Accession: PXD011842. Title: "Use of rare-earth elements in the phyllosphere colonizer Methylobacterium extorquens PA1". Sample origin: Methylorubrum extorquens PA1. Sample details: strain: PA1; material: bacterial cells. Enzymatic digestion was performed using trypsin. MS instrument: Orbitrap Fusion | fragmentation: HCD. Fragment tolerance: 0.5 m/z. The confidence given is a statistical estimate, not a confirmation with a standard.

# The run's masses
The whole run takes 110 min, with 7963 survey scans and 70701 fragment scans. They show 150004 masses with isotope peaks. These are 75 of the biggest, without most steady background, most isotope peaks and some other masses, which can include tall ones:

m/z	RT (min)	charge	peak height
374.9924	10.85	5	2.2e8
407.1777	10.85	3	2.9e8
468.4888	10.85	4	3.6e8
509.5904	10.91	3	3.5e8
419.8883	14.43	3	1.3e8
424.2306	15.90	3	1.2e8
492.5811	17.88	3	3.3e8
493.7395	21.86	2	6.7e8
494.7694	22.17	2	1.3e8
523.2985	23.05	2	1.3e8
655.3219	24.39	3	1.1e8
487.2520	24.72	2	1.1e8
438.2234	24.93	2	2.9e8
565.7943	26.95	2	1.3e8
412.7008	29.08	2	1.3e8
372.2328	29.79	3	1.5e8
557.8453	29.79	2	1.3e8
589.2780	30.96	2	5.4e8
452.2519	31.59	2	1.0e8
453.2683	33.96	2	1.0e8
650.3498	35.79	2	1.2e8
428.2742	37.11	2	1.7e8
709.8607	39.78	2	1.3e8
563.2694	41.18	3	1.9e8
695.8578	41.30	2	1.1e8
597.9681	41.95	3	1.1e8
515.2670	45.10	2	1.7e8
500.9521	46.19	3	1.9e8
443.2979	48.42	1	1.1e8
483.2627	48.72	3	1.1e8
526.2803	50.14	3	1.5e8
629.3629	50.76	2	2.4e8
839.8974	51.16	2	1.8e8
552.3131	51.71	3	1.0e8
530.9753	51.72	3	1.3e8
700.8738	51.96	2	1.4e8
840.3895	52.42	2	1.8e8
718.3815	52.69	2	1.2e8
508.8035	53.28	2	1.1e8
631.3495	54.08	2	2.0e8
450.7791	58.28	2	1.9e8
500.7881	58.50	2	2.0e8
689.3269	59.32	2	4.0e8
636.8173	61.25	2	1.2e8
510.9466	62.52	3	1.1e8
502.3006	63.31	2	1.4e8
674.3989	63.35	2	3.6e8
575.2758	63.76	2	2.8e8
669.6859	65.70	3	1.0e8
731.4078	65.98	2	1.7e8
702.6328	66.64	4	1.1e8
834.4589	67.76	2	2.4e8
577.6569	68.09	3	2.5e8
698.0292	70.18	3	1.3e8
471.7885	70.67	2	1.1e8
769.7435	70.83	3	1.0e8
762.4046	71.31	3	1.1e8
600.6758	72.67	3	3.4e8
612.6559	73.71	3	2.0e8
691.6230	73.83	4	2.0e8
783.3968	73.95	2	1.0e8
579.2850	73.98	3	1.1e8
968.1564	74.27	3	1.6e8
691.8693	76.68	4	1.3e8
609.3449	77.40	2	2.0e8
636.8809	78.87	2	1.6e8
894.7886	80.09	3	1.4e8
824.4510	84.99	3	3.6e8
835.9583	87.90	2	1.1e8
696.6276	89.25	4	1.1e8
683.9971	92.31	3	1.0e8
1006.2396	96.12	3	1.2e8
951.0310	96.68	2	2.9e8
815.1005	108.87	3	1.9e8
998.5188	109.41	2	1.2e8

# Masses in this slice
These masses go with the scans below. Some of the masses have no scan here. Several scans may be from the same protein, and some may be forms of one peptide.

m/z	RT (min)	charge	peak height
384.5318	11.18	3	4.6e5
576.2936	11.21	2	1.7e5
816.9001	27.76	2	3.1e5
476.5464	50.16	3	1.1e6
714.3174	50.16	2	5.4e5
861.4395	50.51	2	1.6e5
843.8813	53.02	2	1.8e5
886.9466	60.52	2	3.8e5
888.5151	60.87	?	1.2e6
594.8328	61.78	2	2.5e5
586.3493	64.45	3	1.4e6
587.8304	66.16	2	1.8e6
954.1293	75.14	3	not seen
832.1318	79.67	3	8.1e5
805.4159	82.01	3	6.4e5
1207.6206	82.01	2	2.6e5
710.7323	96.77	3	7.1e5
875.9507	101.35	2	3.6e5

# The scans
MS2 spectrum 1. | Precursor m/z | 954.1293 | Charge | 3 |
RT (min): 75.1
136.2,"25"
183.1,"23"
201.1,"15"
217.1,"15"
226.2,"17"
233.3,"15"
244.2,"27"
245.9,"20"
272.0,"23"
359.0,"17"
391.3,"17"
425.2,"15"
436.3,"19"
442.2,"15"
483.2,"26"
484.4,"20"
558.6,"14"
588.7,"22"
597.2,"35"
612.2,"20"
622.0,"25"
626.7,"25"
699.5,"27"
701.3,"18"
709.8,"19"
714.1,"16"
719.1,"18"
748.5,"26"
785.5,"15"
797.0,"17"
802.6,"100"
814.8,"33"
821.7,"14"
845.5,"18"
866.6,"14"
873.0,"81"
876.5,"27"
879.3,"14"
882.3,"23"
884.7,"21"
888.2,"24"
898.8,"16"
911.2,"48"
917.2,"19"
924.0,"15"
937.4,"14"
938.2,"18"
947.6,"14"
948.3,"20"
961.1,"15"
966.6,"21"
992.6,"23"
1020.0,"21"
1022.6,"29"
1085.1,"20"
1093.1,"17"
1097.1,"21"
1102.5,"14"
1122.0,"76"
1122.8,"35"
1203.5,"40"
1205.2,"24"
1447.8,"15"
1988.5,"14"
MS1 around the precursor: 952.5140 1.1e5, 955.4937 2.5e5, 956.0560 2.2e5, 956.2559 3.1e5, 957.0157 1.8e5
Best match: unidentified

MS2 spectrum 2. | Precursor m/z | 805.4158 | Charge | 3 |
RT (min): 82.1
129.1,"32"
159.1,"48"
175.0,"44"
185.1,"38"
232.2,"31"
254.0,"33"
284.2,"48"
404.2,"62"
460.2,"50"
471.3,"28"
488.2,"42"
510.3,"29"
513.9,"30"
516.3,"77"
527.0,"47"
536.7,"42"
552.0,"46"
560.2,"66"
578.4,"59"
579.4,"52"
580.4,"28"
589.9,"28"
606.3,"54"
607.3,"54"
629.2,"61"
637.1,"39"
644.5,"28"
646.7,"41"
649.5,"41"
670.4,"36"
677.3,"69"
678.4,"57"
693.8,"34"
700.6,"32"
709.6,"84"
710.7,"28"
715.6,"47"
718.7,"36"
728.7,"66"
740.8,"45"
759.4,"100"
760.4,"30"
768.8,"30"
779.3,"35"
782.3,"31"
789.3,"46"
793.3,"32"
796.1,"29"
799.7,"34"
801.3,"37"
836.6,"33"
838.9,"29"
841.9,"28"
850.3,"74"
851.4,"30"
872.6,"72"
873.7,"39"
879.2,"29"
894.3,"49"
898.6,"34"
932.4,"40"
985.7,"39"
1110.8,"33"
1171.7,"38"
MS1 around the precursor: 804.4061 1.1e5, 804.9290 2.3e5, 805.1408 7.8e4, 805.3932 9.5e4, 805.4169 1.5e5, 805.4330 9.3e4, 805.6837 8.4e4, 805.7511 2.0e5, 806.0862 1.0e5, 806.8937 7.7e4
Best match: GQWIGSIALSEPTAGSDLAGVQTR
Confidence: 0.90
What each peak is:
* 175.0 = y(1)
* 404.2 = y(3)
* 560.2 = y(5)
* 637.1 = y(13)(2+)
* 801.3 = y(16)(2+)
* 629.2 = b(6)
* 799.7 = precursor-H2O(3+)
* 159.1 = imm(W)

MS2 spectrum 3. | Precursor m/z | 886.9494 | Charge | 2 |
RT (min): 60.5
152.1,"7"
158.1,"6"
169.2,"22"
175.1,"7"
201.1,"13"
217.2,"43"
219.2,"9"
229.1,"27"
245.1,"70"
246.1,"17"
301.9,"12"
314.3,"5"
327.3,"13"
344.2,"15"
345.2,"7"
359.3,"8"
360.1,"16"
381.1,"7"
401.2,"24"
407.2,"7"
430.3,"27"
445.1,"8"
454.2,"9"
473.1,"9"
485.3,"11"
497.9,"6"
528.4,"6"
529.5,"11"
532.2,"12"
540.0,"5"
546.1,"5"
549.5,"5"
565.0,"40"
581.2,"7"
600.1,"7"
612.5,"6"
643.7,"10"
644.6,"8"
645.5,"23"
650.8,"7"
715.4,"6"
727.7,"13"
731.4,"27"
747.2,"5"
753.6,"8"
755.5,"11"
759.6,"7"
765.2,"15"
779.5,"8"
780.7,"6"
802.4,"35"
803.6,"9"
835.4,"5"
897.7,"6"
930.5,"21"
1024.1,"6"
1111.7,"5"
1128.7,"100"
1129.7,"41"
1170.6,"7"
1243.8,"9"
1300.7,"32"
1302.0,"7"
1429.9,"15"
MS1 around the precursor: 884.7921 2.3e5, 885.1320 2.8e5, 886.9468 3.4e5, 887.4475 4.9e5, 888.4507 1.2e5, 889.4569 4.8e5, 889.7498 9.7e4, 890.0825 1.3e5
Best match: LMVEGDPTQASDVALAR
Confidence: 0.99
What each peak is:
* 175.1 = y(1)
* 359.3 = y(3)
* 430.3 = y(4)
* 529.5 = y(5)
* 731.4 = y(7)
* 802.4 = y(8)
* 930.5 = y(9)
* 1128.7 = y(11)
* 565.0 = y(11)(2+)
* 1243.8 = y(12)
* 1300.7 = y(13)
* 650.8 = y(13)(2+)
* 1429.9 = y(14)
* 715.4 = y(14)(2+)
* 765.2 = y(15)(2+)
* 245.1 = b(2)
* 344.2 = b(3)
* 645.5 = b(6)
* 158.1 = y(1)-NH3
* 229.1 = y(2)-NH3
* 217.2 = a(2)
* 445.1 = a(4)
* 803.6 = y(8) isotope
* 1129.7 = y(11) isotope

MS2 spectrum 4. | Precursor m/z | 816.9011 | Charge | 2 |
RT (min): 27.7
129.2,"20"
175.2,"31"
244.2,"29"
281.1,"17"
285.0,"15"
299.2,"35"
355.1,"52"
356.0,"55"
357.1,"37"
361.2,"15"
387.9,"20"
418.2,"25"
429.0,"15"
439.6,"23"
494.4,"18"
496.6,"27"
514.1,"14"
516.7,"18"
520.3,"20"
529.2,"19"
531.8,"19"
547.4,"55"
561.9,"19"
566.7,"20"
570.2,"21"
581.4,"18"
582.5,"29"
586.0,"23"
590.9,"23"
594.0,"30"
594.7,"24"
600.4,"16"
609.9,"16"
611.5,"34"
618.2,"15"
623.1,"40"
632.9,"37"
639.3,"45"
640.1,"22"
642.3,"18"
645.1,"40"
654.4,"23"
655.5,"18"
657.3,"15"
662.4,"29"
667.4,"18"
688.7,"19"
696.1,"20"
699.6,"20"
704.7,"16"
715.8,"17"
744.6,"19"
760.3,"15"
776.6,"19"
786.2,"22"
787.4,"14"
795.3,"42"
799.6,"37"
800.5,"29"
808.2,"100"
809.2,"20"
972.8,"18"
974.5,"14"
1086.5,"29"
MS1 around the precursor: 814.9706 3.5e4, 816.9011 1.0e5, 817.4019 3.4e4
Best match: GQGLGTQTLDDESRR
Confidence: 0.99
What each peak is:
* 175.2 = y(1)
* 418.2 = y(3)
* 547.4 = y(4)
* 662.4 = y(5)
* 639.3 = y(11)(2+)
* 696.1 = y(12)(2+)
* 356.0 = b(4)
* 642.3 = b(7)
* 1086.5 = b(11)
* 529.2 = y(4)-H2O
* 760.3 = y(6)-NH3
* 974.5 = y(8)-NH3
* 808.2 = precursor-H2O(2+)

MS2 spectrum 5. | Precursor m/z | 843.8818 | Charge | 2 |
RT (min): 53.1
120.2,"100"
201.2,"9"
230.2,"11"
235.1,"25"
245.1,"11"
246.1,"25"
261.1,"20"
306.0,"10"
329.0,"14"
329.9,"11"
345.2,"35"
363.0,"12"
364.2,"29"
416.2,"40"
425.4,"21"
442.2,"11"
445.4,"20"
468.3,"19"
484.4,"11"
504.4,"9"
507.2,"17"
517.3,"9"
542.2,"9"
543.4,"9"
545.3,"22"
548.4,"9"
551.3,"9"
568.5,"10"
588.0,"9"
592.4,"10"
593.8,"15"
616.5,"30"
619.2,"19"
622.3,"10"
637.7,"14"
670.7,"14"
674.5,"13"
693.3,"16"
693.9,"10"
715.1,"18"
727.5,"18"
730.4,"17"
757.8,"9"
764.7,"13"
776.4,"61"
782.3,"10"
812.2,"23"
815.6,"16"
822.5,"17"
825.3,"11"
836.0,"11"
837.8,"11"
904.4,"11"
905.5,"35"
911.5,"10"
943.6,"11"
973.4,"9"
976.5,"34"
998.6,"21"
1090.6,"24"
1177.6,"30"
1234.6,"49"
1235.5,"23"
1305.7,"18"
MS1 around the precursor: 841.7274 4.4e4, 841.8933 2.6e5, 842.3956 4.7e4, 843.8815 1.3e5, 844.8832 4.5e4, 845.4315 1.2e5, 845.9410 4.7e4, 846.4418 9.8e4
Best match: FSFAGSNAEC[Carbamidomethyl]AEAVAR
Confidence: 0.99
What each peak is:
* 246.1 = y(2)
* 345.2 = y(3)
* 416.2 = y(4)
* 545.3 = y(5)
* 616.5 = y(6)
* 776.4 = y(7)
* 905.5 = y(8)
* 976.5 = y(9)
* 1090.6 = y(10)
* 1177.6 = y(11)
* 1234.6 = y(12)
* 1305.7 = y(13)
* 235.1 = b(2)
* 782.3 = b(8)
* 911.5 = b(9)
* 364.2 = b(3)-H2O
* 693.3 = b(7)-H2O
* 425.4 = a(4)
* 1235.5 = y(12) isotope

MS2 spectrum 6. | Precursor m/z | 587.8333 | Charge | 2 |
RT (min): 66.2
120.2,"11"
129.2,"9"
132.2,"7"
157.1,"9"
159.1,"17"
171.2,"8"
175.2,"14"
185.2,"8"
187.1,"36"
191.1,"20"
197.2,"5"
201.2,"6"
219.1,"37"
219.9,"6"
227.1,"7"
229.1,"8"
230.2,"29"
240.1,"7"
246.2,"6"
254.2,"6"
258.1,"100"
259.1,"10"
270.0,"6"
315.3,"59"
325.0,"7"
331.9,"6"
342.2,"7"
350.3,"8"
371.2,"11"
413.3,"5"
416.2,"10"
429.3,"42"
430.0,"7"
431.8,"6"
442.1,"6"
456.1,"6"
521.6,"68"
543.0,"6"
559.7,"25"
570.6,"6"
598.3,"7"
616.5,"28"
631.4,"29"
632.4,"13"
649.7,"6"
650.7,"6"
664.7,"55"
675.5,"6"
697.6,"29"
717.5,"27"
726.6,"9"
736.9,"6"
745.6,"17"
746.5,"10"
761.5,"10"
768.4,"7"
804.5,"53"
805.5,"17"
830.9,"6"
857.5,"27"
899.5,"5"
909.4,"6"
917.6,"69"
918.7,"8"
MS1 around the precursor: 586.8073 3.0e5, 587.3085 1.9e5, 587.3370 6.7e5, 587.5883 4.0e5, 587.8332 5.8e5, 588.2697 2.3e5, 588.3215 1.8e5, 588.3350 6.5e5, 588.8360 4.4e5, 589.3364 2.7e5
Best match: AWLSTGSILAR
Confidence: 0.99
What each peak is:
* 175.2 = y(1)
* 246.2 = y(2)
* 717.5 = y(7)
* 804.5 = y(8)
* 917.6 = y(9)
* 258.1 = b(2)
* 371.2 = b(3)
* 157.1 = y(1)-H2O
* 229.1 = y(2)-NH3
* 899.5 = y(9)-H2O
* 240.1 = b(2)-H2O
* 230.2 = a(2)
* 675.5 = a(7)
* 616.5 = y(6) or b(6)
* 159.1 = imm(W)
* 805.5 = y(8) isotope
* 918.7 = y(9) isotope

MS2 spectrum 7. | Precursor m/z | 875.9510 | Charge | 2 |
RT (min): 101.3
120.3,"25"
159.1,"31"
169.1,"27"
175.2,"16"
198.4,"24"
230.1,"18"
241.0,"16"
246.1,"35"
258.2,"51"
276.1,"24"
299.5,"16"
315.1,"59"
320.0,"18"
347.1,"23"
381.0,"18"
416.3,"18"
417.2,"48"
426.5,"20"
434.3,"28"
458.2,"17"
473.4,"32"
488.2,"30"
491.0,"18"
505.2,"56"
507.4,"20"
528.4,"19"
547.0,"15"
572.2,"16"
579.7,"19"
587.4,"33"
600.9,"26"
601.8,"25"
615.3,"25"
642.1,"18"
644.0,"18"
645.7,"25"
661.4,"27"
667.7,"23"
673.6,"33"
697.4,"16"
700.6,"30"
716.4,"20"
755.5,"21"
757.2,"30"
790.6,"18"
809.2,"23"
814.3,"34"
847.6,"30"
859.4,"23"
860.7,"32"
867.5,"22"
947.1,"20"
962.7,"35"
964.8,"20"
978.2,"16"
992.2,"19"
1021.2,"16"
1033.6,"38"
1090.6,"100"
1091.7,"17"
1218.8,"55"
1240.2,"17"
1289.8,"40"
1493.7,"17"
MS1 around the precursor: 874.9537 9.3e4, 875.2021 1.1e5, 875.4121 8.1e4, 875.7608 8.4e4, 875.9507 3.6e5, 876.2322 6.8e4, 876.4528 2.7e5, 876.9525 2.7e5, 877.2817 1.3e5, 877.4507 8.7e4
Best match: WAGFAQGADFIEVLAR
Confidence: 0.99
What each peak is:
* 175.2 = y(1)
* 246.1 = y(2)
* 458.2 = y(4)
* 587.4 = y(5)
* 700.6 = y(6)
* 847.6 = y(7)
* 962.7 = y(8)
* 1033.6 = y(9)
* 1090.6 = y(10)
* 1218.8 = y(11)
* 1289.8 = y(12)
* 645.7 = y(12)(2+)
* 1493.7 = y(14)
* 258.2 = b(2)
* 315.1 = b(3)
* 661.4 = b(6)
* 230.1 = a(2)
* 434.3 = a(4)
* 505.2 = a(5)
* 120.3 = imm(F)
* 1091.7 = y(10) isotope

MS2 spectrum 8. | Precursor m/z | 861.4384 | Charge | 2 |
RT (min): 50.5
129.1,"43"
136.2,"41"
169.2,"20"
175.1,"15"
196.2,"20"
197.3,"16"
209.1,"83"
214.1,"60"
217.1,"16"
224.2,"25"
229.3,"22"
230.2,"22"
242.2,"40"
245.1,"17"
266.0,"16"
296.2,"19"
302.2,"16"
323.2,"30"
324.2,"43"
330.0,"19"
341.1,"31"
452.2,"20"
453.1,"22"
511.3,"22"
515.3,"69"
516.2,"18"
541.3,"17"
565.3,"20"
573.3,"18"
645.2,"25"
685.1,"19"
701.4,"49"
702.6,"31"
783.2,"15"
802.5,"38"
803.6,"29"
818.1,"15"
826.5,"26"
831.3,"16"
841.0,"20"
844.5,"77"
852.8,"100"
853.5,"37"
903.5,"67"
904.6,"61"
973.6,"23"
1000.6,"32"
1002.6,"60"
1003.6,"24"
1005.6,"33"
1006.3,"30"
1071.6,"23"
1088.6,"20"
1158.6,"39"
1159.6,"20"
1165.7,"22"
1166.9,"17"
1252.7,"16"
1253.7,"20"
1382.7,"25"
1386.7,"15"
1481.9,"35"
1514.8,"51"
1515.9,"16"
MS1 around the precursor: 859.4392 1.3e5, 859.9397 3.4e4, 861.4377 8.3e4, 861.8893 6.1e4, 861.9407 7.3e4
Best match: QIVESYVTTGEPVGSR
Confidence: 0.99
What each peak is:
* 175.1 = y(1)
* 515.3 = y(5)
* 701.4 = y(7)
* 802.5 = y(8)
* 903.5 = y(9)
* 1002.6 = y(10)
* 1165.7 = y(11)
* 1252.7 = y(12)
* 242.2 = b(2)
* 245.1 = y(2)-NH3
* 302.2 = y(3)-NH3
* 224.2 = b(2)-H2O
* 323.2 = b(3)-H2O
* 324.2 = b(3)-NH3
* 1386.7 = b(13)-NH3
* 214.1 = a(2)
* 852.8 = precursor-H2O(2+)
* 136.2 = imm(Y)
* 516.2 = y(5) isotope
* 1166.9 = y(11) isotope

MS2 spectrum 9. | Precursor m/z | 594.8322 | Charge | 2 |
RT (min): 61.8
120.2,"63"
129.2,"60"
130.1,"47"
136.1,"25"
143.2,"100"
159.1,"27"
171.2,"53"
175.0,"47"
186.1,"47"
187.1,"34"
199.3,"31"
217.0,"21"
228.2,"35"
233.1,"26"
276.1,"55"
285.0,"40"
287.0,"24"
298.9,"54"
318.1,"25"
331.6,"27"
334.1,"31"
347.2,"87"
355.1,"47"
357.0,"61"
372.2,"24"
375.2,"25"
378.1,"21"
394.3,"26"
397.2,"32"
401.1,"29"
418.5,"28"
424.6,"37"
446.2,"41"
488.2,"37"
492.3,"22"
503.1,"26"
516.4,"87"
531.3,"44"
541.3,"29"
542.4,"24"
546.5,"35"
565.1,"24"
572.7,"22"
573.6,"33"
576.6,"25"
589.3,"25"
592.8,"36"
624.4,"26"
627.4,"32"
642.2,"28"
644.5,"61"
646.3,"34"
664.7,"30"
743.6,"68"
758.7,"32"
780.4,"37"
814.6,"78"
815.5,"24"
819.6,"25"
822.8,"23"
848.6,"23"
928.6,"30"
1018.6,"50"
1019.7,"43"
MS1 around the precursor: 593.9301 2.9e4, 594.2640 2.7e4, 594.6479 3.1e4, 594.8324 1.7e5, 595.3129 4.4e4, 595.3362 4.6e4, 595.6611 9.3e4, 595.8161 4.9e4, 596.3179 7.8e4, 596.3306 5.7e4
Best match: VAGFAVQPMLR
Confidence: 0.99
What each peak is:
* 175.0 = y(1)
* 516.4 = y(4)
* 644.5 = y(5)
* 743.6 = y(6)
* 372.2 = y(6)(2+)
* 814.6 = y(7)
* 1018.6 = y(9)
* 171.2 = b(2)
* 228.2 = b(3)
* 375.2 = b(4)
* 446.2 = b(5)
* 143.2 = a(2)
* 120.2 = imm(F)
* 815.5 = y(7) isotope

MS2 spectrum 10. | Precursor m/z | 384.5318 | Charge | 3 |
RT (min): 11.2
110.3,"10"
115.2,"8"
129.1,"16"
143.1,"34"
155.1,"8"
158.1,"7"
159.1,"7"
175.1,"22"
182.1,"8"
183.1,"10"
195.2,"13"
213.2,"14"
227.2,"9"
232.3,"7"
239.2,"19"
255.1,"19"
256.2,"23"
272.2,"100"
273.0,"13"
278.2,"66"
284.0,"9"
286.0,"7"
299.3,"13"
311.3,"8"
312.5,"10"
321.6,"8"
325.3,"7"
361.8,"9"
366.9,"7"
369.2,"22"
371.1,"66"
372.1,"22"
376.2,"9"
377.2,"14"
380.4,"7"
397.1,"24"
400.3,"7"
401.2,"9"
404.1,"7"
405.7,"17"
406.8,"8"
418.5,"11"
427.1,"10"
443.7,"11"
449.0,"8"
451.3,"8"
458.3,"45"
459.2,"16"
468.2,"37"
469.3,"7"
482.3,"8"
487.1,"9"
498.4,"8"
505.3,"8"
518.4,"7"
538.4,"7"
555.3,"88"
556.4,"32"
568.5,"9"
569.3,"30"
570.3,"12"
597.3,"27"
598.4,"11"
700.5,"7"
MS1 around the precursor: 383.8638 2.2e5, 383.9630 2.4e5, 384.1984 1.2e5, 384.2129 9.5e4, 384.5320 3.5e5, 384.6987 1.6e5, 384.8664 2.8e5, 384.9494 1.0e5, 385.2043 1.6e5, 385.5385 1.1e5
Best match: VRDPEPGEPR
Confidence: 0.99
What each peak is:
* 175.1 = y(1)
* 272.2 = y(2)
* 401.2 = y(3)
* 458.3 = y(4)
* 555.3 = y(5)
* 278.2 = y(5)(2+)
* 449.0 = y(8)(2+)
* 256.2 = b(2)
* 371.1 = b(3)
* 468.2 = b(4)
* 597.3 = b(5)
* 299.3 = b(5)(2+)
* 376.2 = b(7)(2+)
* 158.1 = y(1)-NH3
* 255.1 = y(2)-NH3
* 239.2 = b(2)-NH3
* 451.3 = b(4)-NH3
* 372.1 = b(3) isotope
* 459.2 = y(4) isotope
* 469.3 = b(4) isotope
* 556.4 = y(5) isotope
* 598.4 = b(5) isotope

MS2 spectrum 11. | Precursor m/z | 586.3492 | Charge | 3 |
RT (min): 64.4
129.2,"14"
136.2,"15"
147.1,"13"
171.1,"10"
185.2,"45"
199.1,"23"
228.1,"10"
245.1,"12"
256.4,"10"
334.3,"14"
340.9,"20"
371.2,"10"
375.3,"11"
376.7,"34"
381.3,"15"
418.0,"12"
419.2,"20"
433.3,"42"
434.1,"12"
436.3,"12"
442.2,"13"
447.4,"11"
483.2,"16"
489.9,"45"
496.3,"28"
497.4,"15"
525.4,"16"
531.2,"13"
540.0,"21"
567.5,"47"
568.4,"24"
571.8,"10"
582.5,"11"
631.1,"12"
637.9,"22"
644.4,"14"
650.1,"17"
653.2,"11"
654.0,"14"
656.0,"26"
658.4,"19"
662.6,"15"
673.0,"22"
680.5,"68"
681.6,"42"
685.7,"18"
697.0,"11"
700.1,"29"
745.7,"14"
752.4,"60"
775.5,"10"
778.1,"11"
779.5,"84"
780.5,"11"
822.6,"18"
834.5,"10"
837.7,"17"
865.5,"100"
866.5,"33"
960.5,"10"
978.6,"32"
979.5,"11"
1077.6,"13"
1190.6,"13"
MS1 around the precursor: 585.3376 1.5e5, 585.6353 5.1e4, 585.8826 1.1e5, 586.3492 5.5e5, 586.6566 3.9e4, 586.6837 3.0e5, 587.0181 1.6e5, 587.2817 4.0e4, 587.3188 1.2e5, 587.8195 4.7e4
Best match: IARPQEGLIVIAYSVK
Confidence: 0.99
What each peak is:
* 147.1 = y(1)
* 496.3 = y(4)
* 567.5 = y(5)
* 680.5 = y(6)
* 340.9 = y(6)(2+)
* 779.5 = y(7)
* 822.6 = y(15)(2+)
* 185.2 = b(2)
* 171.1 = b(3)(2+)
* 752.4 = b(7)
* 376.7 = b(7)(2+)
* 865.5 = b(8)
* 433.3 = b(8)(2+)
* 978.6 = b(9)
* 489.9 = b(9)(2+)
* 1077.6 = b(10)
* 129.2 = y(1)-H2O
* 778.1 = y(14)-H2O(2+)
* 136.2 = imm(Y)
* 568.4 = y(5) isotope
* 780.5 = y(7) isotope
* 866.5 = b(8) isotope
* 979.5 = b(9) isotope

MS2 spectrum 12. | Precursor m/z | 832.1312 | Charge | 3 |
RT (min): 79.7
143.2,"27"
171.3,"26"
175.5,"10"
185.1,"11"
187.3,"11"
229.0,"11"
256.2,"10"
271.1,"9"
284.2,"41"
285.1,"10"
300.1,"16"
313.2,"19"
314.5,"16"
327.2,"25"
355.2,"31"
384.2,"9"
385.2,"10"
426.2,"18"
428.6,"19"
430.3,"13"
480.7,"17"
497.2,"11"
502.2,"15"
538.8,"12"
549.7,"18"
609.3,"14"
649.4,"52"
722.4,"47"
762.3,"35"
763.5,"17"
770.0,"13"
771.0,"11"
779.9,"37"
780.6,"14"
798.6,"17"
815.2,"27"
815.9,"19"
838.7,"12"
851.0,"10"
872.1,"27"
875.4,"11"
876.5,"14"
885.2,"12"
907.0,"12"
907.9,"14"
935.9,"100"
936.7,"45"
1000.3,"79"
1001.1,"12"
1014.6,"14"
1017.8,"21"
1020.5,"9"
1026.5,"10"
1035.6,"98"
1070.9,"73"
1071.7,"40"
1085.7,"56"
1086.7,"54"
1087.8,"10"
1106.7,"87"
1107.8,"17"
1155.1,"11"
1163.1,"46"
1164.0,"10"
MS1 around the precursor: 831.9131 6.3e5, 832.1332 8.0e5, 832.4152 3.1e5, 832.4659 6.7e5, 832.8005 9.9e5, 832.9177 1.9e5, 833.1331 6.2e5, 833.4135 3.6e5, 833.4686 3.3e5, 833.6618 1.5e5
Best match: AVIAAAQGALADGRIPYTEALGLPR
Confidence: 0.99
What each peak is:
* 385.2 = y(3)
* 722.4 = y(13)(2+)
* 779.9 = y(14)(2+)
* 815.2 = y(15)(2+)
* 907.0 = y(17)(2+)
* 935.9 = y(18)(2+)
* 1070.9 = y(21)(2+)
* 1163.1 = y(23)(2+)
* 171.3 = b(2)
* 284.2 = b(3)
* 355.2 = b(4)
* 426.2 = b(5)
* 497.2 = b(6)
* 609.3 = y(6)-NH3
* 143.2 = a(2)
* 256.2 = a(3)
* 327.2 = a(4)

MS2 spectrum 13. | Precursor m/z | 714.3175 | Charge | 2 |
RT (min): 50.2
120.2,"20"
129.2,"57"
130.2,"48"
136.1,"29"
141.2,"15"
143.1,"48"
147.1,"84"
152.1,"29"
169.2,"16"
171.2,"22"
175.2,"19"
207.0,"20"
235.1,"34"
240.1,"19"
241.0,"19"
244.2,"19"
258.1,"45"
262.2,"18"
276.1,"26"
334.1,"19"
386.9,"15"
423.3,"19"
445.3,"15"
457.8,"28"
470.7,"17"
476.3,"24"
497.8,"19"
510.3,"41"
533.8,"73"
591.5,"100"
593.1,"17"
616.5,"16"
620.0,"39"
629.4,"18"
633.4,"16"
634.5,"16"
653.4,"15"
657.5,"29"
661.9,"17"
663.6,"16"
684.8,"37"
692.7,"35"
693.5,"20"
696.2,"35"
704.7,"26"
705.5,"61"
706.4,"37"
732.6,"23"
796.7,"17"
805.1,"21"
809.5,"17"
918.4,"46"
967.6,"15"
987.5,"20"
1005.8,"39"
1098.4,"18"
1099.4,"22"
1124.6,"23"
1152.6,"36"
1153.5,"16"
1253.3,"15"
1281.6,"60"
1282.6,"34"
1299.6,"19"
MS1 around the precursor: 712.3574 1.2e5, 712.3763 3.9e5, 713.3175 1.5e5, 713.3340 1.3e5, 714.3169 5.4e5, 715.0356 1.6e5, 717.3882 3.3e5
Best match: MDDDRVWSFEK
Confidence: 0.99
What each peak is:
* 147.1 = y(1)
* 276.1 = y(2)
* 423.3 = y(3)
* 510.3 = y(4)
* 696.2 = y(5)
* 476.3 = y(7)(2+)
* 533.8 = y(8)(2+)
* 591.5 = y(9)(2+)
* 633.4 = b(5)
* 918.4 = b(7)
* 1152.6 = b(9)
* 1281.6 = b(10)
* 129.2 = y(1)-H2O
* 987.5 = b(8)-H2O
* 334.1 = a(3)
* 705.5 = precursor-H2O(2+)
* 120.2 = imm(F)
* 1153.5 = b(9) isotope
* 1282.6 = b(10) isotope

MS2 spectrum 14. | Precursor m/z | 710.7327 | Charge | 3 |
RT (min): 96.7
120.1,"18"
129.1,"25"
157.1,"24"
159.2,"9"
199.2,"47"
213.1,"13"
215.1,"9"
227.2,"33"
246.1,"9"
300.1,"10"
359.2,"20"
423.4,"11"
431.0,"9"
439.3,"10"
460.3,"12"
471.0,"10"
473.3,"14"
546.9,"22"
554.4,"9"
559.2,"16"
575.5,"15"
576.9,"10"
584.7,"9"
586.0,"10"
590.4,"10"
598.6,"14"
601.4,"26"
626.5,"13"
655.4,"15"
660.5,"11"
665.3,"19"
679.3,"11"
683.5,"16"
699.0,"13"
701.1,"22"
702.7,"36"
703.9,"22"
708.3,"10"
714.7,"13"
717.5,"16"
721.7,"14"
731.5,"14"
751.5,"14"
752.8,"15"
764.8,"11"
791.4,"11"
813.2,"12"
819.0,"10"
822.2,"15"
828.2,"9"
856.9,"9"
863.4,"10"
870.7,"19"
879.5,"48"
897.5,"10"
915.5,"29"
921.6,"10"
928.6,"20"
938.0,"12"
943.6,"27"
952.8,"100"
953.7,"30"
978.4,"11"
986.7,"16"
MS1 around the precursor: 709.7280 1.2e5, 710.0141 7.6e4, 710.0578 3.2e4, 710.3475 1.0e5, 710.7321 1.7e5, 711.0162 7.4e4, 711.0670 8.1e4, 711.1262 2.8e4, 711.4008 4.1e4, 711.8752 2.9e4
Best match: LLFNDLETQKDVIELLAR
Confidence: 0.99
What each peak is:
* 246.1 = y(2)
* 359.2 = y(3)
* 601.4 = y(5)
* 928.6 = y(8)
* 764.8 = y(13)(2+)
* 822.2 = y(14)(2+)
* 952.8 = y(16)(2+)
* 227.2 = b(2)
* 157.1 = y(1)-H2O
* 199.2 = a(2)
* 120.1 = imm(F)

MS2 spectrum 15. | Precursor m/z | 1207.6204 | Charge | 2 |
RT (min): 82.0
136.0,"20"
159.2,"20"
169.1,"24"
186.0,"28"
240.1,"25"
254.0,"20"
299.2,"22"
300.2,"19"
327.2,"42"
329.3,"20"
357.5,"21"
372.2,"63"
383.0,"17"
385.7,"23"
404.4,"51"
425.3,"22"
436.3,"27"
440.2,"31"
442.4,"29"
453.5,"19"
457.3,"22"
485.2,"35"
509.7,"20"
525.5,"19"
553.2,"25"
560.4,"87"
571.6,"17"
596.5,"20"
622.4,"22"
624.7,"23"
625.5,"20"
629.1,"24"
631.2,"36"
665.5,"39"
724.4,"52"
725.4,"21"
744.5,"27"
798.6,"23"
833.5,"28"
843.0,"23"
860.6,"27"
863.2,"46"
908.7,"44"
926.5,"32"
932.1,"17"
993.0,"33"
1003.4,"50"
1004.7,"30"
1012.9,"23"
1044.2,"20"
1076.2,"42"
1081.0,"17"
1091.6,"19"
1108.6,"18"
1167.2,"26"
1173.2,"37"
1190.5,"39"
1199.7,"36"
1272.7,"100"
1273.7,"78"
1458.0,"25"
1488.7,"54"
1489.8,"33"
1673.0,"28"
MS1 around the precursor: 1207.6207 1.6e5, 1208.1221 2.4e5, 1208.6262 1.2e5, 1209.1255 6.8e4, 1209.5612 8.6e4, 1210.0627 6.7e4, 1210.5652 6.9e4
The same neutral mass as scan 2, in a different charge state and at about the same time. Recurring here: scan 2's b(6), y(3) and y(5).
Best match: GQWIGSIALSEPTAGSDLAGVQTR
Confidence: 0.99
What each peak is:
* 404.4 = y(3)
* 560.4 = y(5)
* 631.2 = y(6)
* 744.5 = y(7)
* 1003.4 = y(10)
* 1272.7 = y(13)
* 1488.7 = y(15)
* 1673.0 = y(17)
* 186.0 = b(2)
* 372.2 = b(3)
* 485.2 = b(4)
* 629.1 = b(6)
* 926.5 = b(9)
* 169.1 = b(2)-NH3
* 724.4 = b(7)-H2O
* 908.7 = b(9)-H2O
* 457.3 = a(4)
* 159.2 = imm(W)
* 1273.7 = y(13) isotope
* 1489.8 = y(15) isotope

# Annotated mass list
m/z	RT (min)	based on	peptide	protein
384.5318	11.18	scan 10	VRDPEPGEPR	Acyl-CoA dehydrogenase domain protein (B7KQ14)
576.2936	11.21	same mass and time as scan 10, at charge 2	VRDPEPGEPR	Acyl-CoA dehydrogenase domain protein (B7KQ14)
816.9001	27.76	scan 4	GQGLGTQTLDDESRR	Acyl-CoA dehydrogenase domain protein (B7KQ14)
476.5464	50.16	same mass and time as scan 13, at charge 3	MDDDRVWSFEK	DUF4440 domain-containing protein (A0A2N9AIA5)
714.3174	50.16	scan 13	MDDDRVWSFEK	DUF4440 domain-containing protein (A0A2N9AIA5)
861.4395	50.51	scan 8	QIVESYVTTGEPVGSR	hrcA
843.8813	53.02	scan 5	FSFAGSNAEC[Carbamidomethyl]AEAVAR	8-amino-7-oxononanoate synthase (A0AAX3WBD7)
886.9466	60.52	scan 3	LMVEGDPTQASDVALAR	glnE
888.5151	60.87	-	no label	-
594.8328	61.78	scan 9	VAGFAVQPMLR	Bifunctional acetate--CoA ligase family protein/GNAT family N-acetyltransferase (A0AAX3WEL0)
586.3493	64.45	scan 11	IARPQEGLIVIAYSVK	DUF4440 domain-containing protein (A0A2N9AIA5)
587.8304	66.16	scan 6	AWLSTGSILAR	Acyl-CoA dehydrogenase domain protein (B7KQ14)
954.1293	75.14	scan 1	no label	-
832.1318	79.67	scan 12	AVIAAAQGALADGRIPYTEALGLPR	8-amino-7-oxononanoate synthase (A0AAX3WBD7)
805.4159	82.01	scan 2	GQWIGSIALSEPTAGSDLAGVQTR	Acyl-CoA dehydrogenase domain protein (B7KQ14)
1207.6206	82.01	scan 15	GQWIGSIALSEPTAGSDLAGVQTR	Acyl-CoA dehydrogenase domain protein (B7KQ14)
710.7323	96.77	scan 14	LLFNDLETQKDVIELLAR	hrcA
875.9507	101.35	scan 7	WAGFAQGADFIEVLAR	Acyl-CoA dehydrogenase domain protein (B7KQ14)

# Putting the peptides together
- Scans 2, 4, 6, 7, 10 and 15: 5 peptides of Acyl-CoA dehydrogenase domain protein (Mchl_4633, B7KQ14, Methylorubrum extorquens). These scans cover residues 94-119, 128-151 and 167-192 of its 408 residues.
- Scans 5 and 12: 2 peptides of 8-amino-7-oxononanoate synthase (KEC54_20620, A0AAX3WBD7, Methylorubrum extorquens). These scans cover residues 51-75 and 366-381 of its 387 residues.
- Scans 8 and 14: 2 peptides of Heat-inducible transcription repressor HrcA (hrcA, A0A2N9AZ79, Methylorubrum extorquens). These scans cover residues 33-48 and 277-294 of its 367 residues.
- Scans 11 and 13: 2 peptides of DUF4440 domain-containing protein (TK0001_0502, A0A2N9AIA5, Methylorubrum extorquens). These scans cover residues 1-11 and 65-80 of its 124 residues.